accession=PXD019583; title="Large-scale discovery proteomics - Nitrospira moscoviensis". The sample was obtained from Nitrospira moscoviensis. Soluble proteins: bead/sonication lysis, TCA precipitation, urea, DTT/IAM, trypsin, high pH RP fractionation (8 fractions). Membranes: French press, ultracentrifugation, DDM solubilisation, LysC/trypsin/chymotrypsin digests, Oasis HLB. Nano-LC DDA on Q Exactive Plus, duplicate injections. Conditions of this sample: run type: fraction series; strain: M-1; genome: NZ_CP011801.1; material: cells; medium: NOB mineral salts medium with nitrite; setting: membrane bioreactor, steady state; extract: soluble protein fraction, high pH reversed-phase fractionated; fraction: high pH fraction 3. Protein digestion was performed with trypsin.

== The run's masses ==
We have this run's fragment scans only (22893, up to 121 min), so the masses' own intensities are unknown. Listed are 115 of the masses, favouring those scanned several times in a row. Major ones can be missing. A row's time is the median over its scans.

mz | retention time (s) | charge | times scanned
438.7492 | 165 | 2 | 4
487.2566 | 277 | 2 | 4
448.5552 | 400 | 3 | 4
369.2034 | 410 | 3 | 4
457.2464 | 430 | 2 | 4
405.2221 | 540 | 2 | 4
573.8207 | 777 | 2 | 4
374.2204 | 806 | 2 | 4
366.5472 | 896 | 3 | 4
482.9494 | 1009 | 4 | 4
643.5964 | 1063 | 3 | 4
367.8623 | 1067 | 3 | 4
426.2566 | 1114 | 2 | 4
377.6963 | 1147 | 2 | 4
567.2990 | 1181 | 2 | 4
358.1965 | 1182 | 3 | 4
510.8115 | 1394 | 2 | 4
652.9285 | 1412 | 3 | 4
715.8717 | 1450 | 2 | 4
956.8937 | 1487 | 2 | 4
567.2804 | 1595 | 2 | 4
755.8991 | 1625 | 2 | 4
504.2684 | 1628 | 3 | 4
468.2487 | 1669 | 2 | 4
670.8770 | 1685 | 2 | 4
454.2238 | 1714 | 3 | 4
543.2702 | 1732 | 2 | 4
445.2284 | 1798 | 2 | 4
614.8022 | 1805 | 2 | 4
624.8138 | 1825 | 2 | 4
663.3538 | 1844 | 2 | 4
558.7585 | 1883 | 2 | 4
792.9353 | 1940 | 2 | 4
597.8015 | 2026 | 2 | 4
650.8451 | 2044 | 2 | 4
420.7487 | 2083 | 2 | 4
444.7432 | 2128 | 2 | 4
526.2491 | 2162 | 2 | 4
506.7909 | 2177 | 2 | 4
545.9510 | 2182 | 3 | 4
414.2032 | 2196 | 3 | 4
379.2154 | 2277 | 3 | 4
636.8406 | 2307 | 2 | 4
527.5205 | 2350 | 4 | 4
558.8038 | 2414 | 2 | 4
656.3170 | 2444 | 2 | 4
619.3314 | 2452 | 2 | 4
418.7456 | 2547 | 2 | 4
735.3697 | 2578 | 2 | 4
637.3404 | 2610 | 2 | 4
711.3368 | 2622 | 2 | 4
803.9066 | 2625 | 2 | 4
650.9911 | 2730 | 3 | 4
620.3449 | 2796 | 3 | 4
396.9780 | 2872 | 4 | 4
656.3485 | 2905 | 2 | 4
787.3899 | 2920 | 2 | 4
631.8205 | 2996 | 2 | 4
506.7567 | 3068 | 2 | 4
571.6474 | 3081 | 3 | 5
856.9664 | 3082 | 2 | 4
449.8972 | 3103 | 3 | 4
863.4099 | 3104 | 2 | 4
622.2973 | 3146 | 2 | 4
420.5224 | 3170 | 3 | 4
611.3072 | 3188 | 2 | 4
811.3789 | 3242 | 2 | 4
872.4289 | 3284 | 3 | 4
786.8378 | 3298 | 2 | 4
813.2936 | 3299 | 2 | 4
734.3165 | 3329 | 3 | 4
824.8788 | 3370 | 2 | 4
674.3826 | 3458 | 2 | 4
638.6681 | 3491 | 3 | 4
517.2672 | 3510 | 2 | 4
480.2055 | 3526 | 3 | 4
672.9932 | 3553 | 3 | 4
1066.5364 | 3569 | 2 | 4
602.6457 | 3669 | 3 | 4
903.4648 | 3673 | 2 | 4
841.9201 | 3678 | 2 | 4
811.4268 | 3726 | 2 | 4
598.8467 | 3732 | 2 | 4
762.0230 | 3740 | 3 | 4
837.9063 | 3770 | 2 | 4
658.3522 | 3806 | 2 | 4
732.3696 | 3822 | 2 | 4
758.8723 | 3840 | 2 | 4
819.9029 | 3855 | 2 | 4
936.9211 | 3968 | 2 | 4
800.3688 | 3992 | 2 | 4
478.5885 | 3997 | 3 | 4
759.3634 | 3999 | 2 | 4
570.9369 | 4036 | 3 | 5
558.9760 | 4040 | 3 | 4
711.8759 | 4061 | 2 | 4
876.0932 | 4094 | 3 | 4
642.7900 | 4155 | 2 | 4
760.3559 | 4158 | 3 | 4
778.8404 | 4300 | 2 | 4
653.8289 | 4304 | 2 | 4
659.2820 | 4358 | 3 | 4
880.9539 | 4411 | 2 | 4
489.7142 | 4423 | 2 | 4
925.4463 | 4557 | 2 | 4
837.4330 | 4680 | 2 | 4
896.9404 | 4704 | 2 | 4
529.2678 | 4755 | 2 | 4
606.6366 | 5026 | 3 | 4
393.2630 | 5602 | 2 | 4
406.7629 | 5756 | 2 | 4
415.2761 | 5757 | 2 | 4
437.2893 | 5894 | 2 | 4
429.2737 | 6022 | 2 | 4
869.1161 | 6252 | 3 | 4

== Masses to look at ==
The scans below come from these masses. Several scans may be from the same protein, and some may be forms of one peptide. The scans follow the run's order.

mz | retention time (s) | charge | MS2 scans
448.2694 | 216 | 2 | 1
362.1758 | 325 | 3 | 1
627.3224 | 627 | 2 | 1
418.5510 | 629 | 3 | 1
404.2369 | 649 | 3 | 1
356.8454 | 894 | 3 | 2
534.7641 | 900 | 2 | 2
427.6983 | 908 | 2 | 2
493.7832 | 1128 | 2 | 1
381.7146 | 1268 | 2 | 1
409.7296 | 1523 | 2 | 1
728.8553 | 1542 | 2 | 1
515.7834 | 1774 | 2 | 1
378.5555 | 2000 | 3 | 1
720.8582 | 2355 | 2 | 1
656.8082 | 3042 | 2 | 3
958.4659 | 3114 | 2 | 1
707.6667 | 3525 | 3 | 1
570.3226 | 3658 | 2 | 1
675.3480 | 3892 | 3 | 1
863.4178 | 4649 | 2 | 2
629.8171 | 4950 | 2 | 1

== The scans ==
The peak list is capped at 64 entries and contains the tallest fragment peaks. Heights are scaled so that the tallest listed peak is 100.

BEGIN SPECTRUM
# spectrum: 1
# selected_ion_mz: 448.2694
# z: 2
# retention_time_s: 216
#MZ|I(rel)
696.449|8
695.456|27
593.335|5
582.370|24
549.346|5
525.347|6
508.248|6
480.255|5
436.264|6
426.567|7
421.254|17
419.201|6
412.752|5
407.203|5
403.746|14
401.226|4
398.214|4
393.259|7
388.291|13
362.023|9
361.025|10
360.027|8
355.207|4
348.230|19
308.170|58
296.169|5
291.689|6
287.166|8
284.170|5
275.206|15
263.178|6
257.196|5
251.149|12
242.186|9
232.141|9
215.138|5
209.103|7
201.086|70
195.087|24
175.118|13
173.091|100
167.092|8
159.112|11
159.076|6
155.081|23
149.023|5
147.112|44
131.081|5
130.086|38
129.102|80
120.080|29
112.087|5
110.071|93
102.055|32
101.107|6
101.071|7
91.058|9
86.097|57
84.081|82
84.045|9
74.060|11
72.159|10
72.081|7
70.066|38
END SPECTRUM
Marked peaks: {"a2": 173.091, "imm(H)": 110.071, "imm(K-NH3)": 84.081, "y1-H2O": 129.102, "b2": 201.086, "internal-LGH": 308.170, "imm(L/I)": 86.097, "y1": 147.112, "y1-NH3": 130.086, "imm(E)": 102.055, "y6": 695.456, "y5": 582.370, "internal-GH": 195.087, "y6(2+)": 348.230, "internal-LGHL": 421.254, "y2": 275.206, "y7-H2O(2+)": 403.746, "y3": 388.291, "internal-HL": 251.149, "internal-LK": 242.186, "imm(E-H2O)": 84.045, "internal-GH-CO": 167.092, "y4": 525.347, "y4(2+)": 263.178, "y5(2+)": 291.689, "internal-GHLK": 436.264, "imm(K)": 101.107, "b5": 508.248, "a5": 480.255, "y2-H2O": 257.196, "y7(2+)": 412.752}
Call: AELGHLKK
Probability correct: 99%

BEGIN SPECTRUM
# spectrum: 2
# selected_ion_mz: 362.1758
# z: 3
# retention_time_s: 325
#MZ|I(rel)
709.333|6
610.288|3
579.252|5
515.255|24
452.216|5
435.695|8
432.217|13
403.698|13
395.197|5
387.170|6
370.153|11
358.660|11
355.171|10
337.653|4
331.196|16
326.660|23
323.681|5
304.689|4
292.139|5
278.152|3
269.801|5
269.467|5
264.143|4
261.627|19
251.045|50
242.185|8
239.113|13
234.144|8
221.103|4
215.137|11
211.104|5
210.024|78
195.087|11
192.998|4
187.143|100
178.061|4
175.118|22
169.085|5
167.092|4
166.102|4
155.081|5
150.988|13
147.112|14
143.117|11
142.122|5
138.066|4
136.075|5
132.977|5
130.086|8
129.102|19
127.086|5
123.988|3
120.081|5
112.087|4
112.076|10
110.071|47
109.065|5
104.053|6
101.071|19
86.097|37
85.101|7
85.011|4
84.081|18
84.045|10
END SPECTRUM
Marked peaks: {"a2": 187.143, "imm(H)": 110.071, "imm(L/I)": 86.097, "y5-CH4SO": 515.255, "y6-CH4SO(2+)": 326.660, "y1": 175.118, "y4": 432.217, "y8-CH4SO(2+)": 403.698, "y6(2+)": 358.660, "b2": 215.137, "imm(E-H2O)": 84.045, "y7-CH4SO(2+)": 355.171, "y8(2+)": 435.695, "imm(M)": 104.053, "y7-CH4SO": 709.333, "y7(2+)": 387.170, "y5": 579.252, "internal-PGH": 292.139, "imm(R-NH3)": 112.087}
Call: TLPGHM[+15.9949]GAER
Probability correct: 99%

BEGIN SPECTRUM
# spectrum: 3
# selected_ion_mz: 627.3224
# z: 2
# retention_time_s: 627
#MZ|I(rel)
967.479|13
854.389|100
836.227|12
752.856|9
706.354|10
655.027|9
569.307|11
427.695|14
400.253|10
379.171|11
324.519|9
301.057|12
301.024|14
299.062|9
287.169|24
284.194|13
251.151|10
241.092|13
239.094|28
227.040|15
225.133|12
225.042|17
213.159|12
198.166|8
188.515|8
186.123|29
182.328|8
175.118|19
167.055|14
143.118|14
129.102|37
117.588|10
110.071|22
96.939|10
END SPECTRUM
Marked peaks: {"y8": 854.389, "b2": 186.123, "b3": 287.169, "imm(H)": 110.071, "y1": 175.118, "y8(2+)": 427.695, "y9": 967.479, "y7(2+)": 379.171, "b4": 400.253}
Call: GKTLPGHMGAER
Probability correct: 90%

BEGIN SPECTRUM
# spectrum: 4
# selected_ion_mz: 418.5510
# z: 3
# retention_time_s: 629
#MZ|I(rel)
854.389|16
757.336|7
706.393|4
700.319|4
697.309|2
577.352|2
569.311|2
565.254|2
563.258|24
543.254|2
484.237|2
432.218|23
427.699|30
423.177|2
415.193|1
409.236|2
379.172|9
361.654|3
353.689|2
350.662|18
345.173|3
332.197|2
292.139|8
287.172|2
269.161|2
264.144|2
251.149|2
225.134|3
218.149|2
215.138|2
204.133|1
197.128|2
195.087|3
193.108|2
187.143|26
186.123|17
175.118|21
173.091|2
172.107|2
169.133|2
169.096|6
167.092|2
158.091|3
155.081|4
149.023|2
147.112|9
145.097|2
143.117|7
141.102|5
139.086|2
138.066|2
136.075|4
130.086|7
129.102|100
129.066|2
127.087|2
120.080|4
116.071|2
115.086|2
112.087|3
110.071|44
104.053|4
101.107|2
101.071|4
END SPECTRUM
The same neutral mass as scan 3, in a different charge state and at about the same time. Recurring here: scan 3's b2, b3, y1, y7(2+), y8 and y8(2+).
Marked peaks: {"imm(H)": 110.071, "y8(2+)": 427.699, "internal-TL-CO": 187.143, "y5": 563.258, "y4": 432.218, "y1": 175.118, "y6(2+)": 350.662, "b2": 186.123, "y8": 854.389, "y7(2+)": 379.172, "internal-PGH": 292.139, "y7": 757.336, "b2-NH3": 169.096, "internal-GA-CO": 101.071, "internal-PG": 155.081, "y6": 700.319, "imm(M)": 104.053, "y1-NH3": 158.091, "imm(R-NH3)": 112.087, "internal-GH": 195.087, "internal-PG-CO": 127.087, "internal-TL": 215.138, "internal-TL-H2O": 197.128, "internal-PGHM": 423.177, "b3-H2O": 269.161, "internal-GA": 129.066, "b3": 287.172, "imm(K)": 101.107, "y9(2+)": 484.237, "internal-GH-CO": 167.092, "y4-NH3": 415.193}
Call: GKTLPGHMGAER
Probability correct: 99%

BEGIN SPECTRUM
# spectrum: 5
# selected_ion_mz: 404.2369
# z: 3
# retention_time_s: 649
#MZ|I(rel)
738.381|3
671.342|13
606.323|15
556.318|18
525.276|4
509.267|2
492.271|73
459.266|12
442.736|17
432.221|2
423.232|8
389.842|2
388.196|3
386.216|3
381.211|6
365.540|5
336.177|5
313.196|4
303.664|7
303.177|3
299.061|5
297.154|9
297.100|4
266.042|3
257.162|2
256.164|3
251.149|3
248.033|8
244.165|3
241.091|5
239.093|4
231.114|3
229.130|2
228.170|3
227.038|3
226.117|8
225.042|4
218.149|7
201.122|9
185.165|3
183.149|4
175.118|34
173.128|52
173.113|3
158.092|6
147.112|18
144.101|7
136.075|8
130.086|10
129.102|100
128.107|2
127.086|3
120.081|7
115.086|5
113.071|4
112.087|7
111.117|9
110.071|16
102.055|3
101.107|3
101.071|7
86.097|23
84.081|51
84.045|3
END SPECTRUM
Marked peaks: {"y10(2+)": 492.271, "imm(K-NH3)": 84.081, "y1": 175.118, "y11(2+)": 556.318, "y9(2+)": 442.736, "y7": 671.342, "y5": 459.266, "imm(R-NH3)": 112.087, "y1-NH3": 158.092, "y7(2+)": 336.177, "internal-VGR": 313.196, "b2": 228.170, "imm(K)": 101.107, "y2-NH3": 229.130}
Call: VKVGRPDAAAAR
Probability correct: 99%

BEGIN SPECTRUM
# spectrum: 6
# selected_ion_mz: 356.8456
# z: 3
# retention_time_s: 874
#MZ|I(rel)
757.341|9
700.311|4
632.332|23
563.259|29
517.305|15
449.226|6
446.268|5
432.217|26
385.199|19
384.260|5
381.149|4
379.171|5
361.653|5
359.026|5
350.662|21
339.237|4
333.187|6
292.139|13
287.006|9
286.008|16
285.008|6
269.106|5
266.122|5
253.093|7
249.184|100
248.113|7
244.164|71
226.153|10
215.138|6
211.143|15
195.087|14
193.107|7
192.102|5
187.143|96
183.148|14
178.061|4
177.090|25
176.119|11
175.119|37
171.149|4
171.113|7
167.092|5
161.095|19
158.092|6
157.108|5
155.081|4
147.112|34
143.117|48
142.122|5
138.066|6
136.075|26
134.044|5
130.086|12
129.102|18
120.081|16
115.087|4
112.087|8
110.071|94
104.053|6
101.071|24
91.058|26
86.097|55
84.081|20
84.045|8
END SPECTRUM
Against scan 2, the neutral mass is about 15.99 Da lighter. The peaks in common include that scan's b2, y1 and y4. Shifted by that mass, divided by the ion's charge: that scan's y5 to 563.259, y6(2+) to 350.662, y7(2+) to 379.171.
Marked peaks: {"a2": 187.143, "imm(H)": 110.071, "imm(L/I)": 86.097, "y1": 175.119, "y5": 563.259, "y4": 432.217, "y6(2+)": 350.662, "internal-PGH": 292.139, "y7": 757.341, "imm(E-H2O)": 84.045, "imm(R-NH3)": 112.087, "b2": 215.138, "y1-NH3": 158.092, "imm(M)": 104.053, "y7(2+)": 379.171, "y1-H2O": 157.108, "y6": 700.311}
Call: TLPGHMGAER
Probability correct: 99%
Probable co-eluting peptide: AVGAHDALSAR/3 at m/z 356.52, with b2 171.113, y3 333.187, y4 446.268, y5 517.305, y6 632.332

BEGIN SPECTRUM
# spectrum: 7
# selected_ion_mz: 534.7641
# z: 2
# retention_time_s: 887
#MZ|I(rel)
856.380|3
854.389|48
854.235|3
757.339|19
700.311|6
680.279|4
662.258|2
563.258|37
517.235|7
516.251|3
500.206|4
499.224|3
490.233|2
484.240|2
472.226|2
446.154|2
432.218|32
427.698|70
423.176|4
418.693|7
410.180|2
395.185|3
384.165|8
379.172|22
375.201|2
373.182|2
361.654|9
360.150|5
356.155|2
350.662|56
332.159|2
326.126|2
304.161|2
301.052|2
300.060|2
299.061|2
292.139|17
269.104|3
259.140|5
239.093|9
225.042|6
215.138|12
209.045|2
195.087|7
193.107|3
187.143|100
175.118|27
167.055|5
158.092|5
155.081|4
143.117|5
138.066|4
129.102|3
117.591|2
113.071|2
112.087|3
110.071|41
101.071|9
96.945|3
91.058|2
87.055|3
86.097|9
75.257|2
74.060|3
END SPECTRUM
The same neutral mass as scan 6, in a different charge state and at about the same time. Shared peaks include scan 6's b2, y1, y4, y5, y6, y6(2+), y7 and y7(2+).
Marked peaks: {"a2": 187.143, "y8(2+)": 427.698, "y6(2+)": 350.662, "y8": 854.389, "imm(H)": 110.071, "y5": 563.258, "y4": 432.218, "y1": 175.118, "y7(2+)": 379.172, "y7": 757.339, "internal-PGH": 292.139, "b2": 215.138, "imm(L/I)": 86.097, "internal-GH": 195.087, "y8-H2O(2+)": 418.693, "y6": 700.311, "y1-NH3": 158.092, "internal-PG": 155.081, "internal-PGHM": 423.176, "imm(R-NH3)": 112.087, "internal-HM": 269.104, "a1": 74.060, "y9(2+)": 484.240, "internal-GHM": 326.126, "y3": 375.201, "y2": 304.161}
Call: TLPGHMGAER
Probability correct: 99%

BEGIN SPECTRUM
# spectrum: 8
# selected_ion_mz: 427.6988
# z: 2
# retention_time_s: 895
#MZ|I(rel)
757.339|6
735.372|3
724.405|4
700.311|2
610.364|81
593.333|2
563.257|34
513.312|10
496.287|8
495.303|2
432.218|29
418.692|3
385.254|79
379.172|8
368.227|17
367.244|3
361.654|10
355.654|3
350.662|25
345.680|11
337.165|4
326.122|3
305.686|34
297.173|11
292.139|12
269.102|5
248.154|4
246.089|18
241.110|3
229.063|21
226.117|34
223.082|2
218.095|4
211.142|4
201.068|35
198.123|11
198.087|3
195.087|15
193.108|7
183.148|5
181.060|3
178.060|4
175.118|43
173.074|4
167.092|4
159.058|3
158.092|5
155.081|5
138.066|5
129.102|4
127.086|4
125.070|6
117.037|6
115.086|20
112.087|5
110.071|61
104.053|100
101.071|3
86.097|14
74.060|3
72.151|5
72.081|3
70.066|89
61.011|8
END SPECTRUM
Against scan 7, this peptide measures about 214.13 Da lighter. The peaks in common include that scan's y1, y4, y5, y6, y6(2+), y7 and y7(2+).
Marked peaks: {"imm(M)": 104.053, "imm(P)": 70.066, "imm(H)": 110.071, "y1": 175.118, "y5": 563.257, "y4": 432.218, "y6(2+)": 350.662, "internal-GH": 195.087, "b3": 292.139, "y7(2+)": 379.172, "y7": 757.339, "imm(R-NH3)": 112.087, "y1-NH3": 158.092, "b2": 155.081, "internal-GH-CO": 167.092, "a2": 127.086, "p-H2O(2+)": 418.692, "y6": 700.311}
Call: PGHMGAER
Probability correct: 95%

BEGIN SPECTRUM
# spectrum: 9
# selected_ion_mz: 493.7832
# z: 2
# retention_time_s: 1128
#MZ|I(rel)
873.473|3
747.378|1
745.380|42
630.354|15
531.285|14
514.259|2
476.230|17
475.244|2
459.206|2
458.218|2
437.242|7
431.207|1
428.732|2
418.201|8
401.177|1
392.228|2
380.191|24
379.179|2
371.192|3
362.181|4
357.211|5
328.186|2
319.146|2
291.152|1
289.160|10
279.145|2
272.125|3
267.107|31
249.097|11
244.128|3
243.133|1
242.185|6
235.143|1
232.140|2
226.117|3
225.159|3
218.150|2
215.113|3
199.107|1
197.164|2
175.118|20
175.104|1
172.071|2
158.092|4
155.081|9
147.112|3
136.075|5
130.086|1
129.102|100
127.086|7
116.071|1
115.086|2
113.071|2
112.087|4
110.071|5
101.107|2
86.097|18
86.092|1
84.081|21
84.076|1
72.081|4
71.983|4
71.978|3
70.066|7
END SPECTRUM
Marked peaks: {"y7": 745.380, "imm(K-NH3)": 84.081, "y1": 175.118, "imm(L/I)": 86.097, "y6": 630.354, "y5": 531.285, "y3": 289.160, "y4": 418.201, "y8(2+)": 437.242, "b2": 242.185, "b3": 357.211, "y1-NH3": 158.092, "imm(R-NH3)": 112.087, "imm(V)": 72.081, "y2-NH3": 215.113, "b2-NH3": 225.159, "y8": 873.473, "y2": 232.140, "internal-DVL": 328.186, "imm(K)": 101.107, "y5-NH3": 514.259, "y8-NH3(2+)": 428.732, "y4-NH3": 401.177}
Call: LKDVLEGGR
Probability correct: 99%

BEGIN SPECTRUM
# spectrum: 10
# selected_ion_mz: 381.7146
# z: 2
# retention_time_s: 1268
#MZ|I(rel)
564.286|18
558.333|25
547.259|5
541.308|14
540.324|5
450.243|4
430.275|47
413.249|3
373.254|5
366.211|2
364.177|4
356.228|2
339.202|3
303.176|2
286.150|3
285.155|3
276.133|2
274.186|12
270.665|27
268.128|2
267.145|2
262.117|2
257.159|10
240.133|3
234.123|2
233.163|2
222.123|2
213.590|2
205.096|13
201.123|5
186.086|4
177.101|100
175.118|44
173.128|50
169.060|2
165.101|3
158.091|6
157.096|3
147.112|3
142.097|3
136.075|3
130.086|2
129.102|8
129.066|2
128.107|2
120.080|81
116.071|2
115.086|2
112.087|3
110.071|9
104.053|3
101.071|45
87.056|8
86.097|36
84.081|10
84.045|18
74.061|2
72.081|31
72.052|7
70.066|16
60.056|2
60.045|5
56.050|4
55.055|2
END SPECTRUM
Marked peaks: {"a2": 177.101, "imm(F)": 120.080, "y4": 430.275, "imm(Q)": 101.071, "y1": 175.118, "imm(V)": 72.081, "y5": 558.333, "imm(Q-NH3)": 84.045, "y5-NH3": 541.308, "b2": 205.096, "y2": 274.186, "y2-NH3": 257.159, "internal-GV-CO": 129.102, "y1-NH3": 158.091, "y3": 373.254, "internal-QG": 186.086, "internal-QGV": 285.155, "y4-NH3": 413.249, "imm(R-NH3)": 112.087, "internal-GV": 157.096, "internal-FQ": 276.133, "y3-NH3": 356.228}
Call: GFQGVVR
Probability correct: 99%

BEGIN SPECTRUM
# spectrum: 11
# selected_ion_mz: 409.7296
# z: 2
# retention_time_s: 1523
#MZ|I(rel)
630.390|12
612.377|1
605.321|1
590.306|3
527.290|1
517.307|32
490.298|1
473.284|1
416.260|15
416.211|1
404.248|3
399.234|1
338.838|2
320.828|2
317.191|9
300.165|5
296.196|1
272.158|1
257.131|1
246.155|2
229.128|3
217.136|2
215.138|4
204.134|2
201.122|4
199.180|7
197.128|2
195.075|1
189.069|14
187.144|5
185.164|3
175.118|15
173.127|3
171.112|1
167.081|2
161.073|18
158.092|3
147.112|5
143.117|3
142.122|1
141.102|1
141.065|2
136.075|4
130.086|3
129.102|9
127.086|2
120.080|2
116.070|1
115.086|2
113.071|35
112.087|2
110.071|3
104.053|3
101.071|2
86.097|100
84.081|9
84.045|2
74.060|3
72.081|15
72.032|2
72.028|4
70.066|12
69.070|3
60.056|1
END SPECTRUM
Marked peaks: {"imm(L/I)": 86.097, "y5": 517.307, "a2": 161.073, "y1": 175.118, "imm(V)": 72.081, "y4": 416.260, "b2": 189.069, "y6": 630.390, "y3": 317.191, "y3-NH3": 300.165, "internal-IT-CO": 187.144, "internal-IT": 215.138, "internal-TV": 201.122, "imm(M)": 104.053, "y1-NH3": 158.092, "y2-NH3": 229.128, "imm(T)": 74.060, "internal-TV-CO": 173.127, "internal-VA-CO": 143.117, "internal-IT-H2O": 197.128, "imm(R-NH3)": 112.087, "y2": 246.155, "y4-NH3": 399.234, "internal-TVA": 272.158, "internal-VA": 171.112, "y6-H2O": 612.377}
Call: GMITVAAR
Probability correct: 99%

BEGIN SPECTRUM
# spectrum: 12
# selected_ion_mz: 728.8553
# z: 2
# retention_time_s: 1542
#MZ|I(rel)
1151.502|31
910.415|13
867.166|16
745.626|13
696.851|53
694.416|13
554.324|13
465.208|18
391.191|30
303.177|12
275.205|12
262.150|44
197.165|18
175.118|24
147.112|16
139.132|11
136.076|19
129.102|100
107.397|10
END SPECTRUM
Marked peaks: {"y2": 262.150, "y3": 391.191, "y1": 175.118, "imm(Y)": 136.076, "y7": 910.415}
Call: KLGM[+15.9949]TQIYDESR
Probability correct: 90%

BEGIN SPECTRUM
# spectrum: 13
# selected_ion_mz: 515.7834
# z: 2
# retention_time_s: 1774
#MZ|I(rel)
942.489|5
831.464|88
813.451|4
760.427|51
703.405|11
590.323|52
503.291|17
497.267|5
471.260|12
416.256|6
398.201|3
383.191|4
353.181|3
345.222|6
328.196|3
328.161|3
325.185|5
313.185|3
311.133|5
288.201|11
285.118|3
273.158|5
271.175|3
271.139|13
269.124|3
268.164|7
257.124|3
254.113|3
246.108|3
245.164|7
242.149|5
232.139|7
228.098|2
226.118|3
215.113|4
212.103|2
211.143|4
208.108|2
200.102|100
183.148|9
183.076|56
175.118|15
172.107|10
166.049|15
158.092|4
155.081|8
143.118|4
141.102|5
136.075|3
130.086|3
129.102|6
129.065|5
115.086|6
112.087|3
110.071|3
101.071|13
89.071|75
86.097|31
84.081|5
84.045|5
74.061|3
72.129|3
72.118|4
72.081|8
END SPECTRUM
Marked peaks: {"b2": 200.102, "y9": 831.464, "b2-NH3": 183.076, "y6": 590.323, "y8": 760.427, "imm(L/I)": 86.097, "y5": 503.291, "y1": 175.118, "b3": 271.139, "imm(Q)": 101.071, "y10-H2O(2+)": 471.260, "y7": 703.405, "a2": 172.107, "y2": 232.139, "y4": 416.256, "y3": 345.222, "y10-NH3": 942.489, "imm(Q-NH3)": 84.045, "b4-NH3": 311.133, "internal-AGL": 242.149, "internal-AG": 129.065, "y9-H2O": 813.451, "y1-NH3": 158.092, "y2-NH3": 215.113, "internal-SSA": 246.108, "imm(R-NH3)": 112.087, "y3-NH3": 328.196, "internal-QAG": 257.124, "b4": 328.161, "b3-NH3": 254.113, "internal-SSA-H2O": 228.098}
Call: AQAGLSSALGR
Probability correct: 99%

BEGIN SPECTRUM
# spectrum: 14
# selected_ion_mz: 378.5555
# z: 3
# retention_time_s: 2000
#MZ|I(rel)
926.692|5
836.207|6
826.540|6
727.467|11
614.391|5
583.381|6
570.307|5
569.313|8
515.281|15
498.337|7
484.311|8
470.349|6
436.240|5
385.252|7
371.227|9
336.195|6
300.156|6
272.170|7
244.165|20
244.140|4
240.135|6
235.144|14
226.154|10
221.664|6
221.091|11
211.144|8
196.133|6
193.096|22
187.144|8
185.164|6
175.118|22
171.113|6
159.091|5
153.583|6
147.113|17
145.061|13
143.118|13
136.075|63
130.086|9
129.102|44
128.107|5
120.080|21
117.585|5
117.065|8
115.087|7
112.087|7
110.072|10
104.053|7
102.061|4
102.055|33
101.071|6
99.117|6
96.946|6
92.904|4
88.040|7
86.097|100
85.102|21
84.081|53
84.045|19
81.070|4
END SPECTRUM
Marked peaks: {"imm(L/I)": 86.097, "imm(Y)": 136.075, "imm(K-NH3)": 84.081, "y1-H2O": 129.102, "imm(E)": 102.055, "y2": 244.165, "imm(E-H2O)": 84.045, "y1": 147.113, "b2": 145.061, "y6": 727.467, "y2-H2O": 226.154, "internal-IEK": 371.227, "y1-NH3": 130.086, "internal-IEKL": 484.311, "a2": 117.065, "y7": 826.540, "y5": 614.391}
Call: SGYVIEKLPK
Probability correct: 99%

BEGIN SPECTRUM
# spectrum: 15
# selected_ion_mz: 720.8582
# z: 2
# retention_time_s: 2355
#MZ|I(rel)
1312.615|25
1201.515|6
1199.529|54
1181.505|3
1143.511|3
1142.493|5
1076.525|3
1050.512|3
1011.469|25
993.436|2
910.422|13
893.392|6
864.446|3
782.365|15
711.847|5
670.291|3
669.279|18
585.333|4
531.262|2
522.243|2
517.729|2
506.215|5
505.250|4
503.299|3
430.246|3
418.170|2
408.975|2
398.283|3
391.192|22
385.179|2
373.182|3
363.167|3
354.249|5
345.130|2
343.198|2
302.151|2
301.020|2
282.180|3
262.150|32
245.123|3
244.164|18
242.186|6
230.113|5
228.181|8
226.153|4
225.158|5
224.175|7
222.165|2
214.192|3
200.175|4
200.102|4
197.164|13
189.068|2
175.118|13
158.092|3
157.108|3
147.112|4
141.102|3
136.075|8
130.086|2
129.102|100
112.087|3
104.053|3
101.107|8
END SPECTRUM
Compared with scan 12, this peptide measures about 15.99 Da lighter. The peaks in common include that scan's y1, y2, y3 and y7.
Marked peaks: {"y10": 1199.529, "y2": 262.150, "y11": 1312.615, "y8": 1011.469, "y3": 391.192, "y5": 669.279, "y6": 782.365, "y1": 175.118, "y7": 910.422, "imm(Y)": 136.075, "a1": 101.107, "b2-H2O": 224.175, "b2": 242.186, "y7-NH3": 893.392, "y4": 506.215, "internal-TQ": 230.113, "b2-NH3": 225.158, "p-H2O(2+)": 711.847, "imm(M)": 104.053, "y2-NH3": 245.123, "a2": 214.192, "y3-H2O": 373.182, "y1-H2O": 157.108, "b3-NH3": 282.180, "b4": 430.246, "imm(R-NH3)": 112.087, "y1-NH3": 158.092, "internal-GMTQ": 418.170, "internal-LGM": 302.151, "internal-TQI": 343.198, "internal-GM": 189.068}
Call: KLGMTQIYDESR
Probability correct: 99%

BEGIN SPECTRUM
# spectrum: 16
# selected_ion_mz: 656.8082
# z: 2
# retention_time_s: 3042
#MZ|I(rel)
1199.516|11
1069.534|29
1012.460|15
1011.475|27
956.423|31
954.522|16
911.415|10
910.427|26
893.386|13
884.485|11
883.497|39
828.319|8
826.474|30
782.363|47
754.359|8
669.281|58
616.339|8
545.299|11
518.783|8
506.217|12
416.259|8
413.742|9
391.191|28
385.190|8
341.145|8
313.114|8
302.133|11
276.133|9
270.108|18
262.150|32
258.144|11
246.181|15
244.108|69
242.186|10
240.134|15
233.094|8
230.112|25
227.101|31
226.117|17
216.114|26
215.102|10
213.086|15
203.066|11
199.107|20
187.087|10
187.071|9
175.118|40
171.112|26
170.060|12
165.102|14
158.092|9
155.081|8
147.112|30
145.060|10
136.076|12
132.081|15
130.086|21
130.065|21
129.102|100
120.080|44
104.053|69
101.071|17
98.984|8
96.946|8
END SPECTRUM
Compared with scan 15, the neutral mass is about 128.10 Da lighter. The peaks in common include scan 15's y1, y2, y3, y4, y5, y6, y7 and y8.
Marked peaks: {"imm(M)": 104.053, "y5": 669.281, "y6": 782.363, "y1": 175.118, "y2": 262.150, "y3": 391.191, "y8": 1011.475, "b2": 171.112, "y7": 910.427, "imm(Q)": 101.071, "y7-NH3": 893.386, "y4": 506.217, "imm(Y)": 136.076, "y1-NH3": 158.092, "b4-H2O": 385.190}
Call: LGMTQIYDESR
Probability correct: 99%

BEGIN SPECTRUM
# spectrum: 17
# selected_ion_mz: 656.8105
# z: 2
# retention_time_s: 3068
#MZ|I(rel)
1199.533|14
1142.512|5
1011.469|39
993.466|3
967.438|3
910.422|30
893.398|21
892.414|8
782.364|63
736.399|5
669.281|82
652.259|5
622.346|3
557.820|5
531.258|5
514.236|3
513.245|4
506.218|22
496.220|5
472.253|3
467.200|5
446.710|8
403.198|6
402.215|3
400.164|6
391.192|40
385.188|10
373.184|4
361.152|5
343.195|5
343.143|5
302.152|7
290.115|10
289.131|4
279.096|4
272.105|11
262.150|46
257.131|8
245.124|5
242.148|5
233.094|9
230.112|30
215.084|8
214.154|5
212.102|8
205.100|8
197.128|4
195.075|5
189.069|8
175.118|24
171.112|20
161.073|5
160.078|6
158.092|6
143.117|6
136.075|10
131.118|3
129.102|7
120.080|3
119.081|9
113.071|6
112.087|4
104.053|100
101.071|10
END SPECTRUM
Same precursor as scan 16 and at about the same time. Recurring here: scan 16's y1, y2, y3, y4, y5, y6, y7 and y8.
Marked peaks: {"imm(M)": 104.053, "y5": 669.281, "y6": 782.364, "y2": 262.150, "y3": 391.192, "y8": 1011.469, "y7": 910.422, "internal-TQ": 230.112, "y1": 175.118, "y4": 506.218, "y7-NH3": 893.398, "b2": 171.112, "y10": 1199.533, "internal-GMT-H2O": 272.105, "imm(Q)": 101.071, "b4-H2O": 385.188, "internal-GMT": 290.115, "imm(Y)": 136.075, "internal-MT": 233.094, "internal-GM": 189.069, "y7-H2O": 892.414, "internal-TQ-H2O": 212.102, "y7-H2O(2+)": 446.710, "internal-MT-H2O": 215.084, "internal-MT-CO": 205.100, "b3": 302.152, "a2": 143.117, "b4": 403.198, "y1-NH3": 158.092, "internal-QI": 242.148, "y9": 1142.512, "y2-NH3": 245.124, "internal-MTQ-H2O": 343.143, "internal-GM-CO": 161.073, "internal-TQI": 343.195, "internal-MTQ": 361.152, "b5": 531.258, "internal-QI-CO": 214.154, "y5-NH3": 652.259, "internal-YD": 279.096, "y3-H2O": 373.184, "imm(R-NH3)": 112.087, "b5-H2O": 513.245, "y8-H2O": 993.466, "b5-NH3": 514.236}
Call: LGMTQIYDESR
Probability correct: 99%

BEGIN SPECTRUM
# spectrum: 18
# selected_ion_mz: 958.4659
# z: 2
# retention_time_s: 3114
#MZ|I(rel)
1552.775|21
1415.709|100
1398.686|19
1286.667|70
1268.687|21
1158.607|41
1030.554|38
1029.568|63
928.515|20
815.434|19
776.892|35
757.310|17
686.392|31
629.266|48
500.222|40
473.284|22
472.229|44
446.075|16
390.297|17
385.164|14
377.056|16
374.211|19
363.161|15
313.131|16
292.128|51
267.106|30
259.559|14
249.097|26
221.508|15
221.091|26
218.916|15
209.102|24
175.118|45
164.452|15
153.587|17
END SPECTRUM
Marked peaks: {"y12": 1415.709, "y11": 1286.667, "y9": 1029.568, "b3": 292.128, "b6": 629.266, "y1": 175.118, "a5": 472.229, "y10": 1158.607, "b5": 500.222, "y13(2+)": 776.892, "y6": 686.392, "internal-HE": 267.106, "b2": 221.091, "internal-HE-H2O": 249.097, "internal-AH": 209.102, "y4": 473.284, "y13": 1552.775, "y8": 928.515, "y3": 374.211, "y7": 815.434, "y12-NH3": 1398.686, "b4": 363.161}
Call: GYAAHEQETLENVVQAR isolated at M+1
Probability correct: 99%

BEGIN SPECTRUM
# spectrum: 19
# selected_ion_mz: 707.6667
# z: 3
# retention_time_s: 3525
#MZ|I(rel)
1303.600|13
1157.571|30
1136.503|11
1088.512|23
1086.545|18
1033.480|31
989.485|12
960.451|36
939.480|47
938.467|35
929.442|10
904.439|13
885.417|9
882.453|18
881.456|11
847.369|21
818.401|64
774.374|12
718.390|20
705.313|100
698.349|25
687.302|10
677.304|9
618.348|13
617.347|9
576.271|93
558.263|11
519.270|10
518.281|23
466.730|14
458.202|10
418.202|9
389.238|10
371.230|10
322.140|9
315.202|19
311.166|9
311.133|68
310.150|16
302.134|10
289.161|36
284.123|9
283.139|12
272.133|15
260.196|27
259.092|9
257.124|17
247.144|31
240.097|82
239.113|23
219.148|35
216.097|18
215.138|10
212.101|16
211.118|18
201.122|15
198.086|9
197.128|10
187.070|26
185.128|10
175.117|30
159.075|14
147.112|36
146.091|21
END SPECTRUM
Marked peaks: {"y6": 705.313, "y5": 576.271, "y7": 818.401, "y2": 289.161, "b8": 960.451, "y9": 1033.480, "y1": 175.117, "b2": 187.070, "b9": 1088.512, "b7": 847.369, "y2-NH3": 272.133, "a2": 159.075, "b11": 1303.600, "y5-H2O": 558.263, "y6-H2O": 687.302, "y3": 418.202}
Call: ADQNFRDLQSQLEGTENR
Probability correct: 99%

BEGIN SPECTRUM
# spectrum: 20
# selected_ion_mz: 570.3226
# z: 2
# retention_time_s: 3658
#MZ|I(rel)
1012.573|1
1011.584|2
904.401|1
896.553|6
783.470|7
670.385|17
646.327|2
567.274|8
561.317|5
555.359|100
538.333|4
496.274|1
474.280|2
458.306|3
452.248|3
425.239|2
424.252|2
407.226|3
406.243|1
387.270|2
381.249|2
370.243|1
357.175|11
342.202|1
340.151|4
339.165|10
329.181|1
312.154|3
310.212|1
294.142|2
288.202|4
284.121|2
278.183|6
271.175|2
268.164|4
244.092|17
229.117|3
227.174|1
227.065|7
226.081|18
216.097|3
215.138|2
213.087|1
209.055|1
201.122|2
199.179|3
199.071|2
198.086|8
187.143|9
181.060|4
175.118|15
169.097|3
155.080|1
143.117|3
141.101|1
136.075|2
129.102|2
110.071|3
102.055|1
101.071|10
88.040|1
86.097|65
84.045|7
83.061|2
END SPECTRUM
Marked peaks: {"y5": 555.359, "imm(L/I)": 86.097, "b2-H2O": 226.081, "b2": 244.092, "y6": 670.385, "y1": 175.118, "b3": 357.175, "b3-H2O": 339.165, "a1": 101.071, "b5-H2O": 567.274, "b2-NH3": 227.065, "imm(Q-NH3)": 84.045, "y7": 783.470, "y8": 896.553, "y5(2+)": 278.183, "p-H2O(2+)": 561.317, "b3-NH3": 340.151, "internal-PAV": 268.164, "y5-NH3": 538.333, "y2": 288.202, "internal-LI-CO": 199.179, "a2": 216.097, "internal-PA": 169.097, "b4-H2O": 452.248, "y4": 458.306, "internal-DL": 229.117, "y9": 1011.584, "internal-DL-CO": 201.122, "y2-NH3": 271.175, "y3": 387.270, "internal-DPA": 284.121, "internal-PAVL": 381.249, "y3-NH3": 370.243, "imm(D)": 88.040, "internal-LI": 227.174, "a3": 329.181, "internal-DLI": 342.202, "internal-DP": 213.087, "internal-PA-CO": 141.101}
Call: QDLIDPAVLR
Probability correct: 99%

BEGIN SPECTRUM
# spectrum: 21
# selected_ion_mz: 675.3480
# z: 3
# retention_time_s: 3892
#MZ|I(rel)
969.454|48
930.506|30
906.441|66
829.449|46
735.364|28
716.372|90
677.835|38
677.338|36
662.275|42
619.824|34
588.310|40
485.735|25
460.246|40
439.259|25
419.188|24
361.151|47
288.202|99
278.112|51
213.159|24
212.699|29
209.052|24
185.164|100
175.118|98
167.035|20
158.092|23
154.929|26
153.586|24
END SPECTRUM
Marked peaks: {"a2": 185.164, "y1": 175.118, "y16(2+)": 906.441, "y9": 969.454, "y6": 662.275, "y12(2+) 13C": 677.835, "y12(2+)": 677.338, "y11(2+)": 619.824, "y3": 419.188, "b2": 213.159, "y1-NH3": 158.092}
Call: LVTELDDRLPPIAGDEDR
Probability correct: 90%

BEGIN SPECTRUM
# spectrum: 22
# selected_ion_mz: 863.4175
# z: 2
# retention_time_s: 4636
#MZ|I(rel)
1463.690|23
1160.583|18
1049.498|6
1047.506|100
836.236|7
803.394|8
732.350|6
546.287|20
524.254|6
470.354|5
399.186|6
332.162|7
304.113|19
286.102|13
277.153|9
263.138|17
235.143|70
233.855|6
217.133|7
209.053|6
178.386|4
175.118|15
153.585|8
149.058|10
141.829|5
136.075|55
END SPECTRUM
Marked peaks: {"y9": 1047.506, "a2": 235.143, "imm(Y)": 136.075, "y13": 1463.690, "y4": 546.287, "internal-STD": 304.113, "y10": 1160.583, "b2": 263.138, "y1": 175.118, "internal-STD-H2O": 286.102, "y7": 803.394, "b3-H2O": 332.162, "y6": 732.350, "y9(2+)": 524.254}
Call: YVSTDLPFAADELER
Probability correct: 99%

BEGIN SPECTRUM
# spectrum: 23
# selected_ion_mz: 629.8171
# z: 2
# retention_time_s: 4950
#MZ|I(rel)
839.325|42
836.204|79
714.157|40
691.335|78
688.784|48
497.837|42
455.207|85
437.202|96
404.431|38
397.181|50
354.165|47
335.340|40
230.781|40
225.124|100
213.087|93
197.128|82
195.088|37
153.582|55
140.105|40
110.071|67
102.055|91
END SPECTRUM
Marked peaks: {"b2": 225.124, "b4-H2O": 437.202, "imm(E)": 102.055, "b4": 455.207, "a2": 197.128, "y6": 691.335, "imm(H)": 110.071, "internal-TTGH": 397.181, "b3": 354.165, "internal-GH": 195.088}
Call: [-17.0265]-QIETITTGHYL
Probability correct: 90%

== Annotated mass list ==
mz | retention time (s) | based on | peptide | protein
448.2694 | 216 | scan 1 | AELGHLKK | rplC
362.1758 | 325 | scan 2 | TLPGHM[+15.9949]GAER | rplC
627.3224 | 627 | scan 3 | GKTLPGHMGAER | rplC
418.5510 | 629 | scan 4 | GKTLPGHMGAER | rplC
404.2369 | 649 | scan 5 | VKVGRPDAAAAR | arc
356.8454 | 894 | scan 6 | TLPGHMGAER | rplC
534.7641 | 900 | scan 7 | TLPGHMGAER | rplC
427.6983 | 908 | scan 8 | PGHMGAER | rplC
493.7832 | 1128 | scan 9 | LKDVLEGGR | arc
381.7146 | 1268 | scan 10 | GFQGVVR | rplC
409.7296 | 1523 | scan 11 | GMITVAAR | histidine kinase (A0A0K2G890)
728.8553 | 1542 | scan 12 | KLGM[+15.9949]TQIYDESR | rplC
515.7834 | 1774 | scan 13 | AQAGLSSALGR | LemA family protein (A0A0K2GJ93)
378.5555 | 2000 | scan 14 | SGYVIEKLPK | arc
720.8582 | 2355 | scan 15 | KLGMTQIYDESR | rplC
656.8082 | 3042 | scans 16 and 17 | LGMTQIYDESR | rplC
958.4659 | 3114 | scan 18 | GYAAHEQETLENVVQAR isolated at M+1 | LemA family protein (A0A0K2GJ93)
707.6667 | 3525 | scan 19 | ADQNFRDLQSQLEGTENR | LemA family protein (A0A0K2GJ93)
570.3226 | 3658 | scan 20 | QDLIDPAVLR | arc
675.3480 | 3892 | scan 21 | LVTELDDRLPPIAGDEDR | histidine kinase (A0A0K2G890)
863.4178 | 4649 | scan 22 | YVSTDLPFAADELER | arc
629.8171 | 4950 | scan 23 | [-17.0265]-QIETITTGHYL | arc

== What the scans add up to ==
- Scans 1, 2, 3, 4, 6, 7, 8, 10, 12, 15, 16 and 17: 7 peptides of Large ribosomal subunit protein uL3 (rplC, A0A0K2G9U3). These scans cover residues 9-20, 63-70, 115-121 and 155-166 of its 206 residues.
- Scans 5, 9, 14, 20, 22 and 23: 6 peptides of Proteasome-associated ATPase (arc, A0A0K2GG68). These scans cover residues 168-176, 212-221, 401-410, 418-429, 435-449 and 579-589 of its 589 residues.
- Scans 11 and 21: 2 peptides of histidine kinase (NITMOv2_0714, A0A0K2G890). These scans cover residues 470-487 and 507-514 of its 618 residues.
- Scans 13, 18 and 19: 3 peptides of LemA family protein (NITMOv2_4640, A0A0K2GJ93). These scans cover residues 62-78, 103-113 and 126-143 of its 199 residues.